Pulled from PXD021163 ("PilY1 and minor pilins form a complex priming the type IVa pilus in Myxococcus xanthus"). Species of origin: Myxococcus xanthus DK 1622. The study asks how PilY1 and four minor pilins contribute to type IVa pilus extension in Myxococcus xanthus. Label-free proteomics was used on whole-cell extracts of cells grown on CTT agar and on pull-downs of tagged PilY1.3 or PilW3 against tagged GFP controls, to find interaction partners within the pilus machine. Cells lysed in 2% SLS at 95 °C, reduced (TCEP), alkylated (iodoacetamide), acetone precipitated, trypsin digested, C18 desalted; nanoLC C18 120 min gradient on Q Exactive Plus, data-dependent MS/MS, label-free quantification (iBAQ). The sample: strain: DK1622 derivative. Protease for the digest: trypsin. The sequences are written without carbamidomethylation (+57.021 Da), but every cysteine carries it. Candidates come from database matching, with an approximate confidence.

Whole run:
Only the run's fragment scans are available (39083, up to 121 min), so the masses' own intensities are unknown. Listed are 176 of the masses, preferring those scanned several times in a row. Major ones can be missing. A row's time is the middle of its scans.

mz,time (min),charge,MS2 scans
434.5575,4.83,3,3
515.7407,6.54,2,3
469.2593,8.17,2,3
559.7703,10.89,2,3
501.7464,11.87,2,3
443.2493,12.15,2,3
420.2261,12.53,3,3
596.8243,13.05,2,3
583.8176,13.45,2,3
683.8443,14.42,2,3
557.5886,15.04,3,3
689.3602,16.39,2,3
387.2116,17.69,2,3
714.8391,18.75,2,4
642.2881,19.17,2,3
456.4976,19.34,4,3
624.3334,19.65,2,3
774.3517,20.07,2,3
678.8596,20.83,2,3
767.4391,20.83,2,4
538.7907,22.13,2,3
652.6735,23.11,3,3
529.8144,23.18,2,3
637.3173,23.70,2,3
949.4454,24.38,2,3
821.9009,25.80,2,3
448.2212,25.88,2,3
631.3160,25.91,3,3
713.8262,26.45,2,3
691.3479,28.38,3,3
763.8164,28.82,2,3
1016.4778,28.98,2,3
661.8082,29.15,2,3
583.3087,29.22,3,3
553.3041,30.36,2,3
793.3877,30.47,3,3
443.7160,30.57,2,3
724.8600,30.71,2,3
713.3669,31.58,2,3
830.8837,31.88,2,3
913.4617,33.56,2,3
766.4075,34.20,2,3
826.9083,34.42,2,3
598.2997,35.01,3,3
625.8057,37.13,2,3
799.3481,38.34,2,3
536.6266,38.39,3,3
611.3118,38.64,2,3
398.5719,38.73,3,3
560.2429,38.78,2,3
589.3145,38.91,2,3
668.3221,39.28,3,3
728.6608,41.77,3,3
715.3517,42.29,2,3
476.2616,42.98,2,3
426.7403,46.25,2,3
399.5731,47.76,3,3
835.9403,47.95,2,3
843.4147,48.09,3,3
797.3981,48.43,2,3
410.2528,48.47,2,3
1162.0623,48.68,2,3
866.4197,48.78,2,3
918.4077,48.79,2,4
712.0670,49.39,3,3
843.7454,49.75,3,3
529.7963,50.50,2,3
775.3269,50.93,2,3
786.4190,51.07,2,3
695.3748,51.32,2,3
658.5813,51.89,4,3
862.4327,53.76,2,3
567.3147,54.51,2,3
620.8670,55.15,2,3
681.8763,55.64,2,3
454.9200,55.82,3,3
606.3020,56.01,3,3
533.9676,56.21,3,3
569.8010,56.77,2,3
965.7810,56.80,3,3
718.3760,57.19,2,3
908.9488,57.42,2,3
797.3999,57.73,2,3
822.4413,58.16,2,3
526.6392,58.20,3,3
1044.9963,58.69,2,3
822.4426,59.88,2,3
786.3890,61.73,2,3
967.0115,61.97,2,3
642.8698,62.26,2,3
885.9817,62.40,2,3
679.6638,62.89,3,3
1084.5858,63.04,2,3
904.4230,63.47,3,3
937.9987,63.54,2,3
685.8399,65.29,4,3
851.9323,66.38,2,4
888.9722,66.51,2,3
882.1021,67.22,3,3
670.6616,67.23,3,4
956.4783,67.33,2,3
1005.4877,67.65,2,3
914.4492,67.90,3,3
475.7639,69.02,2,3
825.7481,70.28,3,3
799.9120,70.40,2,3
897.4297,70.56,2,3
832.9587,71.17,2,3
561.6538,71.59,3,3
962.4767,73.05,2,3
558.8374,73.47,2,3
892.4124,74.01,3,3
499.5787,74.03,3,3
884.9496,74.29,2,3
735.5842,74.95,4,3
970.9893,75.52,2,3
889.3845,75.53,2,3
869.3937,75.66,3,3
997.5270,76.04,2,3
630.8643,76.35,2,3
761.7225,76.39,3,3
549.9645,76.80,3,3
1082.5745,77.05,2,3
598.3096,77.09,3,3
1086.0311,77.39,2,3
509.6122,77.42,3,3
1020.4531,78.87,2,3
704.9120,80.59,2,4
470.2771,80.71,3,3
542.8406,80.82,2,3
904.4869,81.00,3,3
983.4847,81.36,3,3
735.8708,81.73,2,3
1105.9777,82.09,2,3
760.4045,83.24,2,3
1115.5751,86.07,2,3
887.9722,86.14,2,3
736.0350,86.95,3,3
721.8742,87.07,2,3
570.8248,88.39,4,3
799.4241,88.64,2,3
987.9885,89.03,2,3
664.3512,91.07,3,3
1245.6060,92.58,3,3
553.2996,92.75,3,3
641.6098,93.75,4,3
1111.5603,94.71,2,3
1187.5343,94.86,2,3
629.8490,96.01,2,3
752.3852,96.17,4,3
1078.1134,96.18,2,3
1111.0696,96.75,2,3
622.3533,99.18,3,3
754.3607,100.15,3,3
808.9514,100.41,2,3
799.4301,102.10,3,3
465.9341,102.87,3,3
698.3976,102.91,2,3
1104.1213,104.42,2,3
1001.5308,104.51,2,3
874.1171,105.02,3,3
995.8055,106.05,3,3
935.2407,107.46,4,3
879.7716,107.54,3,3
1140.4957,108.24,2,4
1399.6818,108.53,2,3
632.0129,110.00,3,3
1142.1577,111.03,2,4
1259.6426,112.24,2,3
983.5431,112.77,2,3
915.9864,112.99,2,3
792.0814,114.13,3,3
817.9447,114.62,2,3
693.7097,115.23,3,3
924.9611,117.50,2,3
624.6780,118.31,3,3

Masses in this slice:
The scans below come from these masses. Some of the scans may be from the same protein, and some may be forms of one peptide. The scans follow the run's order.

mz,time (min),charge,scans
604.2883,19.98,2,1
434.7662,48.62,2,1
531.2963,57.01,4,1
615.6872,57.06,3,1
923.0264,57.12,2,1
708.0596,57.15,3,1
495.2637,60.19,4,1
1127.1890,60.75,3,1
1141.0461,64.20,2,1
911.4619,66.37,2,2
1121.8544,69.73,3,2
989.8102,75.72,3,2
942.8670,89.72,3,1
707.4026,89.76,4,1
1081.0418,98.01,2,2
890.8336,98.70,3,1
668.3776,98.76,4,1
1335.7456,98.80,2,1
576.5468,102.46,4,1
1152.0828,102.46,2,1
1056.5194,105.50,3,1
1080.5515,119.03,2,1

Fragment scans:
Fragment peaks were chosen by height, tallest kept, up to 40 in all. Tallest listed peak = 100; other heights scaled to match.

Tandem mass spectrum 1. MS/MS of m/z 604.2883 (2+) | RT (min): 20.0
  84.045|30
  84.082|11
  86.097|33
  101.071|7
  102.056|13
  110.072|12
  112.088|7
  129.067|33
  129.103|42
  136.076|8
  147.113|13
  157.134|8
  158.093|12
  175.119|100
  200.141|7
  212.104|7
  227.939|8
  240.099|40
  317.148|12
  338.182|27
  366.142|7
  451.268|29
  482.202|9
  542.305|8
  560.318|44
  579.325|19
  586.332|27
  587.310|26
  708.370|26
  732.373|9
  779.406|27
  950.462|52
Matched peaks: [(175.119, "y1 +R"), (338.182, "y2 +Y"), (451.268, "y3 +L"), (579.325, "y4 +Q"), (708.370, "y5 +E"), (779.406, "y6 +A"), (950.462, "y8 +GN"), (158.093, "y1-NH3"), (240.099, "b2-H2O"), (482.202, "b5-H2O"), (102.056, "a1"), (84.045, "E-H2O immonium"), (86.097, "L/I immonium"), (101.071, "Q immonium"), (112.088, "R-NH3 immonium"), (136.076, "Y immonium")]
ID: EQGNAEQLYR - near certain

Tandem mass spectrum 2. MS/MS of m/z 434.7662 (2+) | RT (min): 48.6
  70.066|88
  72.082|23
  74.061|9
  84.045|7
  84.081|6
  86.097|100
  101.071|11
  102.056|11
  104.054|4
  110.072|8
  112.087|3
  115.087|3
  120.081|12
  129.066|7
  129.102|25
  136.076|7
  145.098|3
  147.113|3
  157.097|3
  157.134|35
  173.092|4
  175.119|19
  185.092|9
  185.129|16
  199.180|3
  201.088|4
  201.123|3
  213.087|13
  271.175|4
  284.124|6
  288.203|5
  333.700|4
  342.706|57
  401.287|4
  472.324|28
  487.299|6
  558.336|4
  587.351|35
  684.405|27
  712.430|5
Matched peaks: [(175.119, "y1 +R"), (288.203, "y2 +L"), (401.287, "y3 +L"), (472.324, "y4 +A"), (587.351, "y5 +D"), (684.405, "y6 +P"), (342.706, "y6^2"), (185.129, "b2 +LA"), (271.175, "y2-NH3"), (333.700, "y6-H2O^2"), (157.134, "a2"), (185.092, "internal-PD-CO"), (213.087, "internal-PD"), (284.124, "internal-APD"), (70.066, "P immonium"), (86.097, "L/I immonium"), (112.087, "R-NH3 immonium")]
ID: LAPDALLR - very likely

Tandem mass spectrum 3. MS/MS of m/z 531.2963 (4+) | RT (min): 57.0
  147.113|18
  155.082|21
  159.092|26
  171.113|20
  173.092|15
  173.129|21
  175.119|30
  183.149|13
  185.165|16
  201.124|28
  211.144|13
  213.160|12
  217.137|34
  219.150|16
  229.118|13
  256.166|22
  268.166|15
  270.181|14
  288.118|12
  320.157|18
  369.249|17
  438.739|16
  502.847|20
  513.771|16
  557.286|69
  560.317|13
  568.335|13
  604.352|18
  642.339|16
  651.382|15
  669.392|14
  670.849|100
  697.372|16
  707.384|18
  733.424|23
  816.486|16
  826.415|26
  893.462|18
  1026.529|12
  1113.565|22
Matched peaks: [(147.113, "y1 +K"), (568.335, "y4 +QHR"), (697.372, "y5 +E"), (826.415, "y6 +E"), (1026.529, "y8 +SL"), (513.771, "y8^2"), (1113.565, "y9 +S"), (557.286, "y9^2"), (642.339, "y11^2 +GI"), (670.849, "y12^2 +G"), (256.166, "b3 +VGV"), (369.249, "b4 +I"), (669.392, "b8"), (651.382, "b8-H2O"), (171.113, "internal-GI"), (173.129, "internal-IS-CO"), (185.165, "internal-VI-CO"), (201.124, "internal-IS"), (213.160, "internal-VI"), (270.181, "internal-GVI")]
ID: VGVIVGSGIGGISSLEEQHRK - near certain

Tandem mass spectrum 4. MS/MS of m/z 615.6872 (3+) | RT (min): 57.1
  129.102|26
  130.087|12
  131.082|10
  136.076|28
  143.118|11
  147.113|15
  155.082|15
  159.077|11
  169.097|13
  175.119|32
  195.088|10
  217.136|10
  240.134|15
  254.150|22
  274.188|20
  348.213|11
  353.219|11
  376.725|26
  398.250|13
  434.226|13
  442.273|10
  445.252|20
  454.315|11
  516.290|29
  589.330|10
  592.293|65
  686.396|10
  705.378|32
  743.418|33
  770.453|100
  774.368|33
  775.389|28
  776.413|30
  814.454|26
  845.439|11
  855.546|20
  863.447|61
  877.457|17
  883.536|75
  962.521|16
Matched peaks: [(147.113, "y1 +K"), (434.226, "y4 +GTE"), (592.293, "y6 +GT"), (705.378, "y7 +L"), (776.413, "y8 +A"), (863.447, "y9 +S"), (962.521, "y10 +V"), (454.315, "b4"), (770.453, "b8"), (883.536, "b9 +L"), (442.273, "b9^2"), (129.102, "y1-H2O"), (130.087, "y1-NH3"), (845.439, "y9-H2O"), (348.213, "b7-H2O^2"), (376.725, "b8-H2O^2"), (855.546, "a9"), (131.082, "internal-TG-CO"), (159.077, "internal-TG")]
ID: RVVVTGTGLVSALGTGTEK - near certain

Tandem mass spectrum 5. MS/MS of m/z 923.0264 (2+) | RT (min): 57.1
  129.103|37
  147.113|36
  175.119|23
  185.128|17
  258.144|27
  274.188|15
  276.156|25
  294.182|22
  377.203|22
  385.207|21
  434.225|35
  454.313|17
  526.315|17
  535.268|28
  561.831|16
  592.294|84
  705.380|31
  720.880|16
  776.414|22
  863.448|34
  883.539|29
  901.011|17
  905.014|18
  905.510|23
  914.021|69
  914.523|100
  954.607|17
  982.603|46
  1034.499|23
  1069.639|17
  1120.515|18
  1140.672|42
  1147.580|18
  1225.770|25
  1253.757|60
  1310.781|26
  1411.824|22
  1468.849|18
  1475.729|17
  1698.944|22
Same neutral mass as scan 4, at another charge and at about the same time. Recurring here: that scan's b4, b9, y1, y4, y6, y7, y8 and y9.
Matched peaks: [(147.113, "y1 +K"), (276.156, "y2 +E"), (377.203, "y3 +T"), (434.225, "y4 +G"), (535.268, "y5 +T"), (592.294, "y6 +G"), (705.380, "y7 +L"), (776.414, "y8 +A"), (863.448, "y9 +S"), (454.313, "b4"), (883.539, "b9"), (982.603, "b10 +V"), (1069.639, "b11 +S"), (1140.672, "b12 +A"), (1253.757, "b13 +L"), (1310.781, "b14 +G"), (1411.824, "b15 +T"), (1468.849, "b16 +G"), (1698.944, "b18 +TE"), (129.103, "y1-H2O"), (258.144, "y2-H2O"), (526.315, "b11-H2O^2"), (561.831, "b12-H2O^2"), (954.607, "a10"), (1225.770, "a13"), (914.021, "precursor-H2O^2"), (914.523, "precursor-NH3^2"), (185.128, "internal-AL")]
ID: RVVVTGTGLVSALGTGTEK - near certain

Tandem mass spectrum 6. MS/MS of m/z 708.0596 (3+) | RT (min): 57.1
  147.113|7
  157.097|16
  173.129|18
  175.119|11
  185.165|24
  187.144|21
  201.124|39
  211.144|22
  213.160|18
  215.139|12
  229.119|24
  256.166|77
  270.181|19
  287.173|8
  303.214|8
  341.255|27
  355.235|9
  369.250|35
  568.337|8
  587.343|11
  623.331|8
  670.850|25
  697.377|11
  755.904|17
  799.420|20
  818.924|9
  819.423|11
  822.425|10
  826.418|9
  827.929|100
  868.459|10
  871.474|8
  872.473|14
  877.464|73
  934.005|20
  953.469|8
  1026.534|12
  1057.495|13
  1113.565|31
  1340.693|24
The same neutral mass as scan 3, at another charge and at about the same time. Shared peaks include that scan's b4, y1, y4, y5, y6, y8, y9 and y12^2.
Matched peaks: [(147.113, "y1 +K"), (303.214, "y2 +R"), (568.337, "y4 +QH"), (697.377, "y5 +E"), (826.418, "y6 +E"), (1026.534, "y8 +SL"), (1113.565, "y9 +S"), (1340.693, "y12 +GGI"), (670.850, "y12^2"), (755.904, "y14^2 +GI"), (799.420, "y15^2 +S"), (827.929, "y16^2 +G"), (877.464, "y17^2 +V"), (934.005, "y18^2 +I"), (157.097, "b2 +VG"), (256.166, "b3 +V"), (369.250, "b4 +I"), (818.924, "y16-H2O^2"), (819.423, "y16-NH3^2"), (868.459, "y17-H2O^2"), (341.255, "a4"), (173.129, "internal-IS-CO"), (185.165, "internal-VI-CO"), (201.124, "internal-IS"), (213.160, "internal-VI"), (270.181, "internal-GVI")]
ID: VGVIVGSGIGGISSLEEQHRK - near certain

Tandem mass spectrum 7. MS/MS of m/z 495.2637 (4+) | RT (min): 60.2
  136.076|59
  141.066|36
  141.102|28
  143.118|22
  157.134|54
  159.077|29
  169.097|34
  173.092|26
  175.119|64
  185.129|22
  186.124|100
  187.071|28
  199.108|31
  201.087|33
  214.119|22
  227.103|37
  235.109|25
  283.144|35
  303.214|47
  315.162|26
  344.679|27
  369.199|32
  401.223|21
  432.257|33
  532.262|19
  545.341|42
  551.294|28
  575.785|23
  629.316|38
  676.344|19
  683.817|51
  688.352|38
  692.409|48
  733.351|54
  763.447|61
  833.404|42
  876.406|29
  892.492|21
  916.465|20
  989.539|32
Matched peaks: [(175.119, "y1 +R"), (303.214, "y2 +K"), (432.257, "y3 +E"), (545.341, "y4 +I"), (692.409, "y5 +F"), (763.447, "y6 +A"), (892.492, "y7 +E"), (989.539, "y8 +P"), (185.129, "b2 +IA"), (157.134, "a2")]
ID: IAGEVKDFEPEAFIEKR - near certain

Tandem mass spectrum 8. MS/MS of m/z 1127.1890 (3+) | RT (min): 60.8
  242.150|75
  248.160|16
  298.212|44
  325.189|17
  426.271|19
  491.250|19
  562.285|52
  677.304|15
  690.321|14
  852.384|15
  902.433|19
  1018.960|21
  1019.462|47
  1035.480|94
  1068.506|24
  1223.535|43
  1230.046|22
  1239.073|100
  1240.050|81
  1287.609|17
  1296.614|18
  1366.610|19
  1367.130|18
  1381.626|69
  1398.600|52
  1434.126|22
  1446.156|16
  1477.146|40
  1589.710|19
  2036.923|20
Matched peaks: [(248.160, "y2 +TK"), (491.250, "y4 +NE"), (562.285, "y5 +A"), (677.304, "y6 +D"), (1035.480, "y9 +PFN"), (1223.535, "y11 +ST"), (1381.626, "y13 +GT"), (1589.710, "y15 +AH"), (852.384, "y16^2 +N"), (2036.923, "y19 +GYI"), (1018.960, "y19^2"), (1068.506, "y20^2 +V"), (1239.073, "y23^2 +PED"), (1477.146, "y28^2"), (298.212, "b3 +LAL"), (426.271, "b4 +Q"), (902.433, "b9"), (1230.046, "y23-H2O^2"), (1019.462, "b20-NH3^2"), (242.150, "internal-LQ")]
ID: LALQSAGM(+15.99)NPEDVGYINAHGTSTPFNDANETK isolated at M+1 - likely; LALQSAGM(+15.99)N(+0.98)PEDVGYINAHGTSTPFNDANETK - long shot

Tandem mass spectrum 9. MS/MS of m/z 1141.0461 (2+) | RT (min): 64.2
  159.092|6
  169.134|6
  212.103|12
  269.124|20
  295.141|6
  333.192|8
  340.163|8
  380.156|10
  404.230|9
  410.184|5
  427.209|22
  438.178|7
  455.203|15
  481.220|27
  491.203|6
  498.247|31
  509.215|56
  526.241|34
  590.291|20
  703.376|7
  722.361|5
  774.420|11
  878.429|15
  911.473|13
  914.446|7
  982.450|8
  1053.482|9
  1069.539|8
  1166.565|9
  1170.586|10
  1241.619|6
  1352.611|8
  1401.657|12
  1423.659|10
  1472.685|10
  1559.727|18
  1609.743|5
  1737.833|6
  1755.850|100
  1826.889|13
Matched peaks: [(333.192, "y2 +WK"), (404.230, "y3 +A"), (590.291, "y5 +GE"), (703.376, "y6 +I"), (774.420, "y7 +A"), (911.473, "y8 +H"), (1069.539, "y10 +SA"), (1170.586, "y11 +T"), (1241.619, "y12 +A"), (1401.657, "y13 +C"), (1472.685, "y14 +A"), (1559.727, "y15 +S"), (1755.850, "y17 +PV"), (878.429, "y17^2"), (1826.889, "y18 +A"), (269.124, "b3 +GPN"), (455.203, "b4 +W"), (526.241, "b5 +A"), (722.361, "b7 +PV"), (1737.833, "y17-H2O"), (438.178, "b4-NH3"), (509.215, "b5-NH3"), (1352.611, "b14-H2O"), (427.209, "a4"), (498.247, "a5"), (212.103, "internal-PN"), (159.092, "W immonium")]
ID: GPNWAPVSACATSAHAIGEAWK - near certain

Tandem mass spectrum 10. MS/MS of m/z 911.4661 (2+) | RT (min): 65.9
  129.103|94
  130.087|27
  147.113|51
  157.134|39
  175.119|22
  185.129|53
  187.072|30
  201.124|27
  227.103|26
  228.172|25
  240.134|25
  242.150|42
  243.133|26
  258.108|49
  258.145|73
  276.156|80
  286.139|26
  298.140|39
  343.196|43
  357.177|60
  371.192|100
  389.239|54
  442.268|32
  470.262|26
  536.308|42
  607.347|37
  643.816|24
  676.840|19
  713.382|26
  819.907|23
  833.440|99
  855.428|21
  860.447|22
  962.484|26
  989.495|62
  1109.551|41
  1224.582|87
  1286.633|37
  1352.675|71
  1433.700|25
Compared with scan 7, this peptide measures about 156.11 Da lighter. Recurring here: scan 7's b2. Moved by the same mass: scan 7's y3 to 276.156 (y2 here), y4 to 389.239 (y3 here), y5 to 536.308 (y4 here), y6 to 607.347 (y5 here), y8 to 833.440 (y7 here).
Matched peaks: [(147.113, "y1 +K"), (276.156, "y2 +E"), (389.239, "y3 +I"), (536.308, "y4 +F"), (607.347, "y5 +A"), (833.440, "y7 +PE"), (962.484, "y8 +E"), (1109.551, "y9 +F"), (1224.582, "y10 +D"), (1352.675, "y11 +K"), (676.840, "y11^2"), (185.129, "b2 +IA"), (242.150, "b3 +G"), (371.192, "b4 +E"), (470.262, "b5 +V"), (713.382, "b7 +KD"), (860.447, "b8 +F"), (989.495, "b9 +E"), (1286.633, "b12 +PEA"), (643.816, "b12^2"), (1433.700, "b13 +F"), (129.103, "y1-H2O"), (130.087, "y1-NH3"), (258.145, "y2-H2O"), (157.134, "a2"), (343.196, "a4"), (442.268, "a5"), (187.072, "internal-GE"), (227.103, "internal-EP"), (228.172, "internal-VK"), (243.133, "internal-IE"), (258.108, "internal-AGE"), (286.139, "internal-GEV"), (298.140, "internal-PEA"), (357.177, "internal-AGEV")]
ID: IAGEVKDFEPEAFIEK - near certain

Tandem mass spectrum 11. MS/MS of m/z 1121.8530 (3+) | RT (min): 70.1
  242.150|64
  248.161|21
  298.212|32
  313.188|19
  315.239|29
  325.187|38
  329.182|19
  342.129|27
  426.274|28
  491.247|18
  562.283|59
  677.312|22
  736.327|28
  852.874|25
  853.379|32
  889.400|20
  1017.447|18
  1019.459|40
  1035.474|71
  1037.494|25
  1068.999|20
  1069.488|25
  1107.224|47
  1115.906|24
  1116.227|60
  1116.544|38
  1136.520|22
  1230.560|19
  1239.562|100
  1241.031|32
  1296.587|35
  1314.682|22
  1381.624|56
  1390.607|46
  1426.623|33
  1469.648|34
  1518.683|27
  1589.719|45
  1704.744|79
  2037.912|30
Matched peaks: [(248.161, "y2 +TK"), (491.247, "y4 +NE"), (562.283, "y5 +A"), (677.312, "y6 +D"), (1035.474, "y9 +PFN"), (1136.520, "y10 +T"), (1381.624, "y13 +GTS"), (1518.683, "y14 +H"), (1589.719, "y15 +A"), (1704.744, "y16 +N(+0.98)"), (852.874, "y16^2"), (2037.912, "y19 +GYI"), (1019.459, "y19^2"), (1068.999, "y20^2 +V"), (1239.562, "y23^2 +PED"), (1296.587, "y24^2 +N"), (1390.607, "y26^2 +GM"), (1469.648, "y28^2 +SA"), (298.212, "b3 +LAL"), (426.274, "b4 +Q"), (1230.560, "y23-H2O^2"), (242.150, "internal-LQ"), (313.188, "internal-ALQ"), (329.182, "internal-LQS"), (342.129, "internal-PED"), (853.379, "y16^2 iso1")]
ID: LALQSAGMNPEDVGYIN(+0.98)AHGTSTPFNDANETK - near certain

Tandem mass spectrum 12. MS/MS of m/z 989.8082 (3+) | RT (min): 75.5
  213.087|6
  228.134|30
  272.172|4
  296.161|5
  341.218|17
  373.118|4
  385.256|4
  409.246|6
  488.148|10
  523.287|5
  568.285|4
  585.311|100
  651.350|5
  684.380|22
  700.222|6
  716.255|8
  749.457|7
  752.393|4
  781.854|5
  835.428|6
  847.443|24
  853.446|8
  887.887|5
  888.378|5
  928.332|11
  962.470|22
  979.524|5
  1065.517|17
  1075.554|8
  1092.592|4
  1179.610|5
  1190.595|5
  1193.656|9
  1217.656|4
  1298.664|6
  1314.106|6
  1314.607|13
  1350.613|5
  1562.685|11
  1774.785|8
Matched peaks: [(585.311, "y5"), (684.380, "y6 +V"), (847.443, "y7 +Y"), (962.470, "y8 +D"), (1075.554, "y9 +L"), (1350.613, "y11 +CD"), (1562.685, "y13 +PD"), (781.854, "y13^2"), (1774.785, "y15 +PD"), (887.887, "y15^2"), (1314.106, "y23^2"), (228.134, "b2 +NI"), (341.218, "b3 +L"), (749.457, "b7"), (1193.656, "b11"), (568.285, "y5-NH3"), (213.087, "internal-PD"), (296.161, "internal-PPT"), (373.118, "internal-PDC"), (409.246, "internal-LPPT"), (488.148, "internal-DPDC"), (523.287, "internal-PPTIN"), (651.350, "internal-PPTINQ"), (700.222, "internal-PDPDCD"), (716.255, "internal-PDCDLD"), (1314.607, "y23^2 iso1")]
ID: NILPPTINQTTPDPDCDLDYVPNQAR - near certain

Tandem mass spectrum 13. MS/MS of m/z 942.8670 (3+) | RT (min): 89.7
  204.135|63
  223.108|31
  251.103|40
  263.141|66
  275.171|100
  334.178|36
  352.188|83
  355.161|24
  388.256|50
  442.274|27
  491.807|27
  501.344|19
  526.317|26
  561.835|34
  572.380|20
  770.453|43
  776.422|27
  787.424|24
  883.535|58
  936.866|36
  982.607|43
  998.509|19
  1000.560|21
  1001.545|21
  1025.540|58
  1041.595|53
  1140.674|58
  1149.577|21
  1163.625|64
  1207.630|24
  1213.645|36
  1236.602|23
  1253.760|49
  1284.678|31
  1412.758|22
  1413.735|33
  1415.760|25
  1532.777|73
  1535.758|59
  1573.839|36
Compared with scan 4, this peptide measures about 981.54 Da heavier. The peaks in common include scan 4's b8, b9 and b9^2. Shifted by that mass: that scan's y4 to 1415.760 (y13 here), y6 to 1573.839 (y15 here).
Matched peaks: [(204.135, "y2 +GK"), (275.171, "y3 +A"), (388.256, "y4 +I"), (501.344, "y5 +L"), (572.380, "y6 +A"), (1000.560, "y9 +NWQ"), (1415.760, "y13"), (1573.839, "y15 +GT"), (787.424, "y15^2"), (770.453, "b8"), (883.535, "b9 +L"), (442.274, "b9^2"), (982.607, "b10 +V"), (491.807, "b10^2"), (1140.674, "b12 +SA"), (1253.760, "b13 +L"), (1163.625, "b23^2"), (526.317, "b11-H2O^2"), (561.835, "b12-H2O^2"), (936.866, "precursor-H2O^3")]
ID: RVVVTGTGLVSALGTGTEKNWQALIAGK - very likely

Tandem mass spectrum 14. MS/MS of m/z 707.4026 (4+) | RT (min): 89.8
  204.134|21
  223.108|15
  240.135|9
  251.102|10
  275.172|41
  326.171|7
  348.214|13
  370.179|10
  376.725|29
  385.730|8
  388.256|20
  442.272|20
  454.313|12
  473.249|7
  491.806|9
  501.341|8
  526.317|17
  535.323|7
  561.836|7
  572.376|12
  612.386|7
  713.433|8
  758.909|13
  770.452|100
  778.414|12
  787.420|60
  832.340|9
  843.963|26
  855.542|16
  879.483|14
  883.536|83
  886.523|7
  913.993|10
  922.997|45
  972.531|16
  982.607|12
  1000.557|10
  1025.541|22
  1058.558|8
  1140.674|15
The same neutral mass as scan 13, in a different charge state and at about the same time. Recurring here: scan 13's b12, y2, y3, y4, y5, y6, y9 and y15^2.
Matched peaks: [(204.134, "y2 +GK"), (275.172, "y3 +A"), (388.256, "y4 +I"), (501.341, "y5 +L"), (572.376, "y6 +A"), (886.523, "y8 +WQ"), (1000.557, "y9 +N"), (758.909, "y14^2"), (787.420, "y15^2 +G"), (843.963, "y16^2 +L"), (879.483, "y17^2 +A"), (922.997, "y18^2 +S"), (972.531, "y19^2 +V"), (454.313, "b4"), (612.386, "b6 +TG"), (713.433, "b7 +T"), (770.452, "b8 +G"), (385.730, "b8^2"), (883.536, "b9 +L"), (442.272, "b9^2"), (982.607, "b10 +V"), (491.806, "b10^2"), (535.323, "b11^2 +S"), (1140.674, "b12 +A"), (778.414, "y15-H2O^2"), (913.993, "y18-H2O^2"), (348.214, "b7-H2O^2"), (376.725, "b8-H2O^2"), (526.317, "b11-H2O^2"), (561.836, "b12-H2O^2"), (855.542, "a9")]
ID: RVVVTGTGLVSALGTGTEKNWQALIAGK - near certain

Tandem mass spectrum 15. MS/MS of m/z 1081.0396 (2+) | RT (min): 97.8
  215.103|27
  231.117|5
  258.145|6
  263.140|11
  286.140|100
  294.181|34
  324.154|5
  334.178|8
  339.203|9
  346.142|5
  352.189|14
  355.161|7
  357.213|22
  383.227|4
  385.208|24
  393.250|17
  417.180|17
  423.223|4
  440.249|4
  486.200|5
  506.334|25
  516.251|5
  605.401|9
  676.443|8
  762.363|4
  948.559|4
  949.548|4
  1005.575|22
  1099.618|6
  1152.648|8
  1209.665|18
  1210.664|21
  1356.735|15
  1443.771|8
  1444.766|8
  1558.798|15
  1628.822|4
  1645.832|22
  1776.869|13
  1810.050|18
Matched peaks: [(294.181, "y2 +FK"), (393.250, "y3 +V"), (506.334, "y4 +L"), (605.401, "y5 +V"), (676.443, "y6 +A"), (948.559, "y9 +GTN"), (1005.575, "y10 +G"), (1152.648, "y11 +F"), (1209.665, "y12 +G"), (1356.735, "y13 +F"), (1443.771, "y14 +S"), (1558.798, "y15 +N(+0.98)"), (1645.832, "y16 +S"), (1776.869, "y17 +M"), (215.103, "b2 +VD"), (286.140, "b3 +A"), (385.208, "b4 +V"), (516.251, "b5 +M"), (258.145, "a3"), (357.213, "a4"), (231.117, "internal-VM"), (417.180, "internal-DAVM"), (1210.664, "y12 iso1"), (1444.766, "y14 iso1")]
ID: VDAVMSN(+0.98)SFGFGGTNAVLVFK - near certain

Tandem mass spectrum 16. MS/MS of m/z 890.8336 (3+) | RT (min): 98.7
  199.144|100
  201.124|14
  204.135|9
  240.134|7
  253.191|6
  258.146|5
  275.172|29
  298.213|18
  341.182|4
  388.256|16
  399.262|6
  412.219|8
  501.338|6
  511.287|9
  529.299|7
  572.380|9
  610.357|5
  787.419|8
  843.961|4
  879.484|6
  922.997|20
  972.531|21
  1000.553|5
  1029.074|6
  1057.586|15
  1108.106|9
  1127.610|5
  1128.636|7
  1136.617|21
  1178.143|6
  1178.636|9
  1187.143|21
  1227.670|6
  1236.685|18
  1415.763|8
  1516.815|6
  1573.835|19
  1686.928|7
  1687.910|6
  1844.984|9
Compared with scan 13, the neutral mass is about 156.10 Da lighter. Shared peaks include scan 13's y3, y4, y5, y6, y9, y13, y15 and y15^2.
Matched peaks: [(204.135, "y2 +GK"), (275.172, "y3 +A"), (388.256, "y4 +I"), (501.338, "y5 +L"), (572.380, "y6 +A"), (1000.553, "y9 +NWQ"), (1415.763, "y13"), (1516.815, "y14 +T"), (1573.835, "y15 +G"), (787.419, "y15^2"), (1686.928, "y16 +L"), (843.961, "y16^2"), (879.484, "y17^2 +A"), (1844.984, "y18 +S"), (922.997, "y18^2"), (972.531, "y19^2 +V"), (1029.074, "y20^2 +L"), (1057.586, "y21^2 +G"), (1108.106, "y22^2 +T"), (1136.617, "y23^2 +G"), (1187.143, "y24^2 +T"), (1236.685, "y25^2 +V"), (199.144, "b2 +VV"), (298.213, "b3 +V"), (399.262, "b4 +T"), (258.146, "y3-NH3"), (1127.610, "y23-H2O^2"), (1178.143, "y24-H2O^2"), (1178.636, "y24-NH3^2"), (1227.670, "y25-H2O^2"), (201.124, "internal-VT")]
ID: VVVTGTGLVSALGTGTEKNWQALIAGK - near certain

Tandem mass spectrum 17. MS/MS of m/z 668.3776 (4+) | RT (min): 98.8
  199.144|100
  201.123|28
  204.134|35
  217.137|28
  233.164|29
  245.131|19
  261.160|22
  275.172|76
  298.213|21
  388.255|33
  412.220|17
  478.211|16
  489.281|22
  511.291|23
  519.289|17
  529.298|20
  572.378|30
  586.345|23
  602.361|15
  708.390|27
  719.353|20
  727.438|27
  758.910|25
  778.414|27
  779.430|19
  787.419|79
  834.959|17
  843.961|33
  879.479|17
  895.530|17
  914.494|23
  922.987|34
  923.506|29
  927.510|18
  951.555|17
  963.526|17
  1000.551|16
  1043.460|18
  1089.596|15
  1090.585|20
The same neutral mass as scan 16, at another charge and at about the same time. Shared peaks include scan 16's y3, y4, y6, y9, y15^2, y16^2, y17^2 and y18^2.
Matched peaks: [(204.134, "y2 +GK"), (275.172, "y3 +A"), (388.255, "y4 +I"), (572.378, "y6 +AL"), (1000.551, "y9 +NWQ"), (708.390, "y13^2"), (758.910, "y14^2 +T"), (787.419, "y15^2 +G"), (843.961, "y16^2 +L"), (879.479, "y17^2 +A"), (922.987, "y18^2 +S"), (199.144, "b2 +VV"), (298.213, "b3 +V"), (727.438, "b8"), (778.414, "y15-H2O^2"), (834.959, "y16-H2O^2"), (914.494, "y18-NH3^2"), (963.526, "y19-H2O^2"), (895.530, "b10-H2O"), (201.123, "internal-VT")]
ID: VVVTGTGLVSALGTGTEKNWQALIAGK - near certain

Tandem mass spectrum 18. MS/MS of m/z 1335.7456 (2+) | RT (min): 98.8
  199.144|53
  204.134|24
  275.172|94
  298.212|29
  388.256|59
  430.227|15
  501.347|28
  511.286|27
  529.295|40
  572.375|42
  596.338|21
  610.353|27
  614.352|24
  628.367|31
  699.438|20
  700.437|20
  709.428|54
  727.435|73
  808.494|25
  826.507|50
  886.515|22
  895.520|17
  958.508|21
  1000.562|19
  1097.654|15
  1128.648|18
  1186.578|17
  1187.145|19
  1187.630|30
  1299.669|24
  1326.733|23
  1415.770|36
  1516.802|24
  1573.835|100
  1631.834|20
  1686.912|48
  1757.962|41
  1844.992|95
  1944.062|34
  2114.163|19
The same neutral mass as scan 16, at another charge and at about the same time. The peaks in common include that scan's y6, y9, y13, y14, y15, y16, y18 and y24^2.
Matched peaks: [(204.134, "y2 +GK"), (275.172, "y3 +A"), (388.256, "y4 +I"), (501.347, "y5 +L"), (572.375, "y6 +A"), (700.437, "y7 +Q"), (886.515, "y8 +W"), (1000.562, "y9 +N"), (1128.648, "y10 +K"), (1415.770, "y13 +GTE"), (1516.802, "y14 +T"), (1573.835, "y15 +G"), (1686.912, "y16 +L"), (1757.962, "y17 +A"), (1844.992, "y18 +S"), (1944.062, "y19 +V"), (2114.163, "y21 +GL"), (1187.145, "y24^2 +TGT"), (199.144, "b2 +VV"), (298.212, "b3 +V"), (614.352, "b7"), (727.435, "b8 +L"), (826.507, "b9 +V"), (1097.654, "b12 +SAL"), (596.338, "b7-H2O"), (709.428, "b8-H2O"), (808.494, "b9-H2O"), (895.520, "b10-H2O"), (699.438, "a8"), (1326.733, "precursor-H2O^2")]
ID: VVVTGTGLVSALGTGTEKNWQALIAGK - near certain

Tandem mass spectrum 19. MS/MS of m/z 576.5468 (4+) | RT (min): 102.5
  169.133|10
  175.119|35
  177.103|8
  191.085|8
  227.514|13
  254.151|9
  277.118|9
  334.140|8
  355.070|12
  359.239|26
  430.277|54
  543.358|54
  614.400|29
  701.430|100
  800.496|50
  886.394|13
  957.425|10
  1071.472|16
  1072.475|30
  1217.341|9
Matched peaks: [(175.119, "y1 +R"), (359.239, "y3 +LA"), (430.277, "y4 +A"), (543.358, "y5 +L"), (614.400, "y6 +A"), (701.430, "y7 +S"), (800.496, "y8 +V"), (886.394, "b9"), (957.425, "b10 +A"), (1071.472, "b12 +GG"), (191.085, "a2"), (277.118, "internal-FE"), (334.140, "internal-GFE")]
ID: SMTGHMLGAAGGFEGVVSALALAR - very likely

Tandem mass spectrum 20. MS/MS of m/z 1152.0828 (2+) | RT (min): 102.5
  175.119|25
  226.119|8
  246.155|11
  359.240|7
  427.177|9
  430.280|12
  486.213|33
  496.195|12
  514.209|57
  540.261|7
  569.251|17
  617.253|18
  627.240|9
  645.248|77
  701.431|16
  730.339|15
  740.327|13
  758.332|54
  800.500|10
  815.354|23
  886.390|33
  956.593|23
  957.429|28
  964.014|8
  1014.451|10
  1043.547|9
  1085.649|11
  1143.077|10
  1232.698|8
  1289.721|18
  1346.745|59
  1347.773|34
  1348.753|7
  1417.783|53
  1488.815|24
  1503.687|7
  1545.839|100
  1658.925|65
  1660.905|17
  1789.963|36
Same neutral mass as scan 19, at another charge and at about the same time. The peaks in common include scan 19's b9, b10, y1, y3, y4, y7 and y8.
Matched peaks: [(175.119, "y1 +R"), (246.155, "y2 +A"), (359.240, "y3 +L"), (430.280, "y4 +A"), (701.431, "y7 +SAL"), (800.500, "y8 +V"), (956.593, "y10 +GV"), (1232.698, "y12 +FE"), (1289.721, "y13 +G"), (1346.745, "y14 +G"), (1417.783, "y15 +A"), (1488.815, "y16 +A"), (1545.839, "y17 +G"), (1658.925, "y18 +L"), (1789.963, "y19 +M"), (964.014, "y20^2 +H"), (514.209, "b5"), (645.248, "b6 +M"), (758.332, "b7 +L"), (815.354, "b8 +G"), (886.390, "b9 +A"), (957.429, "b10 +A"), (1014.451, "b11 +G"), (496.195, "b5-H2O"), (627.240, "b6-H2O"), (740.327, "b7-H2O"), (486.213, "a5"), (617.253, "a6"), (730.339, "a7"), (1143.077, "precursor-H2O^2"), (427.177, "internal-MTGH")]
ID: SMTGHMLGAAGGFEGVVSALALAR - near certain

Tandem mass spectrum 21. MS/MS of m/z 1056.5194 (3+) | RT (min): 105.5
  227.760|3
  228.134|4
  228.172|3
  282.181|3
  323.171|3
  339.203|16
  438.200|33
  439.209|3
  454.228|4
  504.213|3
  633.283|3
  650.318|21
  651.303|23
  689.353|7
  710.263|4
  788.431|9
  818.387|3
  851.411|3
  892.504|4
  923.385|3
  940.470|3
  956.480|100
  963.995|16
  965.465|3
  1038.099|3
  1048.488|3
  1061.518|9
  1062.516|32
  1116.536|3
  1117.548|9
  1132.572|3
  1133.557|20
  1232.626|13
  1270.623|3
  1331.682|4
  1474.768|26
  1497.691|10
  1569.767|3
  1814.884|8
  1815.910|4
Matched peaks: nothing assigned
ID: no peptide assigned

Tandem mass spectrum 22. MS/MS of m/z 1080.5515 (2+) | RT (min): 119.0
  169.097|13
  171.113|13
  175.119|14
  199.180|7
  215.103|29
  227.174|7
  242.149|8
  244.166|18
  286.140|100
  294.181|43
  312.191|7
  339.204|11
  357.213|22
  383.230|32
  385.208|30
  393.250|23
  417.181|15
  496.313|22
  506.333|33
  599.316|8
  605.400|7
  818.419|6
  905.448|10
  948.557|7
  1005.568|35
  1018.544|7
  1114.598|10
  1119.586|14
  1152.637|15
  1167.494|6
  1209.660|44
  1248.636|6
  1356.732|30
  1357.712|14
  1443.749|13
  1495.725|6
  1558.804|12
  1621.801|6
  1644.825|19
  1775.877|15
Compared with scan 15, the neutral mass is about 0.98 Da lighter. The peaks in common include that scan's y4, y5, y9, y10, y11, y12, y13 and y14. Shifted by that mass: scan 15's y16 to 1644.825, y17 to 1775.877.
Matched peaks: [(294.181, "y2 +FK"), (393.250, "y3 +V"), (506.333, "y4 +L"), (605.400, "y5 +V"), (948.557, "y9"), (1005.568, "y10 +G"), (1152.637, "y11 +F"), (1209.660, "y12 +G"), (1356.732, "y13 +F"), (1443.749, "y14 +S"), (1644.825, "y16 +SN"), (1775.877, "y17 +M"), (215.103, "b2 +VD"), (286.140, "b3 +A"), (385.208, "b4 +V"), (357.213, "a4"), (171.113, "internal-AV"), (417.181, "internal-DAVM")]
ID: VDAVMSNSFGFGGTNAVLVFK - very likely

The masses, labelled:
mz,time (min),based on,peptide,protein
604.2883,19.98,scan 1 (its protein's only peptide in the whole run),EQGNAEQLYR,Enoyl-CoA hydratase/isomerase family protein (Q1D5F3) (rests on one peptide)
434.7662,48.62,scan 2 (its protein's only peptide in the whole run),LAPDALLR,Uncharacterized protein TP-0789 domain-containing protein (Q1DBW5) (rests on one peptide)
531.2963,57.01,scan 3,VGVIVGSGIGGISSLEEQHRK,fabF
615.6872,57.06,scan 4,RVVVTGTGLVSALGTGTEK,fabF
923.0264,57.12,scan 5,RVVVTGTGLVSALGTGTEK,fabF
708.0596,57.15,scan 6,VGVIVGSGIGGISSLEEQHRK,fabF
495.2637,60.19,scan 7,IAGEVKDFEPEAFIEKR,fabF
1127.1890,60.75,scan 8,LALQSAGM(+15.99)NPEDVGYINAHGTSTPFNDANETK isolated at M+1 (uncertain),fabF
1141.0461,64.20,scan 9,GPNWAPVSACATSAHAIGEAWK,fabF
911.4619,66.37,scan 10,IAGEVKDFEPEAFIEK,fabF
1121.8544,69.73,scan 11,LALQSAGMNPEDVGYIN(+0.98)AHGTSTPFNDANETK,fabF
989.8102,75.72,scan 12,NILPPTINQTTPDPDCDLDYVPNQAR,fabF
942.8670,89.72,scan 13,RVVVTGTGLVSALGTGTEKNWQALIAGK,fabF
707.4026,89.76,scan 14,RVVVTGTGLVSALGTGTEKNWQALIAGK,fabF
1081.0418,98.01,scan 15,VDAVMSN(+0.98)SFGFGGTNAVLVFK,fabF
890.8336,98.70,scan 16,VVVTGTGLVSALGTGTEKNWQALIAGK,fabF
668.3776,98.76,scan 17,VVVTGTGLVSALGTGTEKNWQALIAGK,fabF
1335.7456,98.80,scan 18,VVVTGTGLVSALGTGTEKNWQALIAGK,fabF
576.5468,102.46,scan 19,SMTGHMLGAAGGFEGVVSALALAR,fabF
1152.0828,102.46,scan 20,SMTGHMLGAAGGFEGVVSALALAR,fabF
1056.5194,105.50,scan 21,no label,-
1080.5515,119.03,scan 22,VDAVMSNSFGFGGTNAVLVFK,fabF

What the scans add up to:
- Scans 3, 4, 5, 6, 7, 8, 9, 10, 11, 12, 13, 14, 15, 16, 17, 18, 19, 20 and 22: 11 peptides of 3-oxoacyl-[acyl-carrier-protein] synthase 2 (fabF, Q1D343). These scans cover residues 5-32, 50-66, 106-126, 160-181, 291-322, 342-391 and 395-415 of its 417 residues.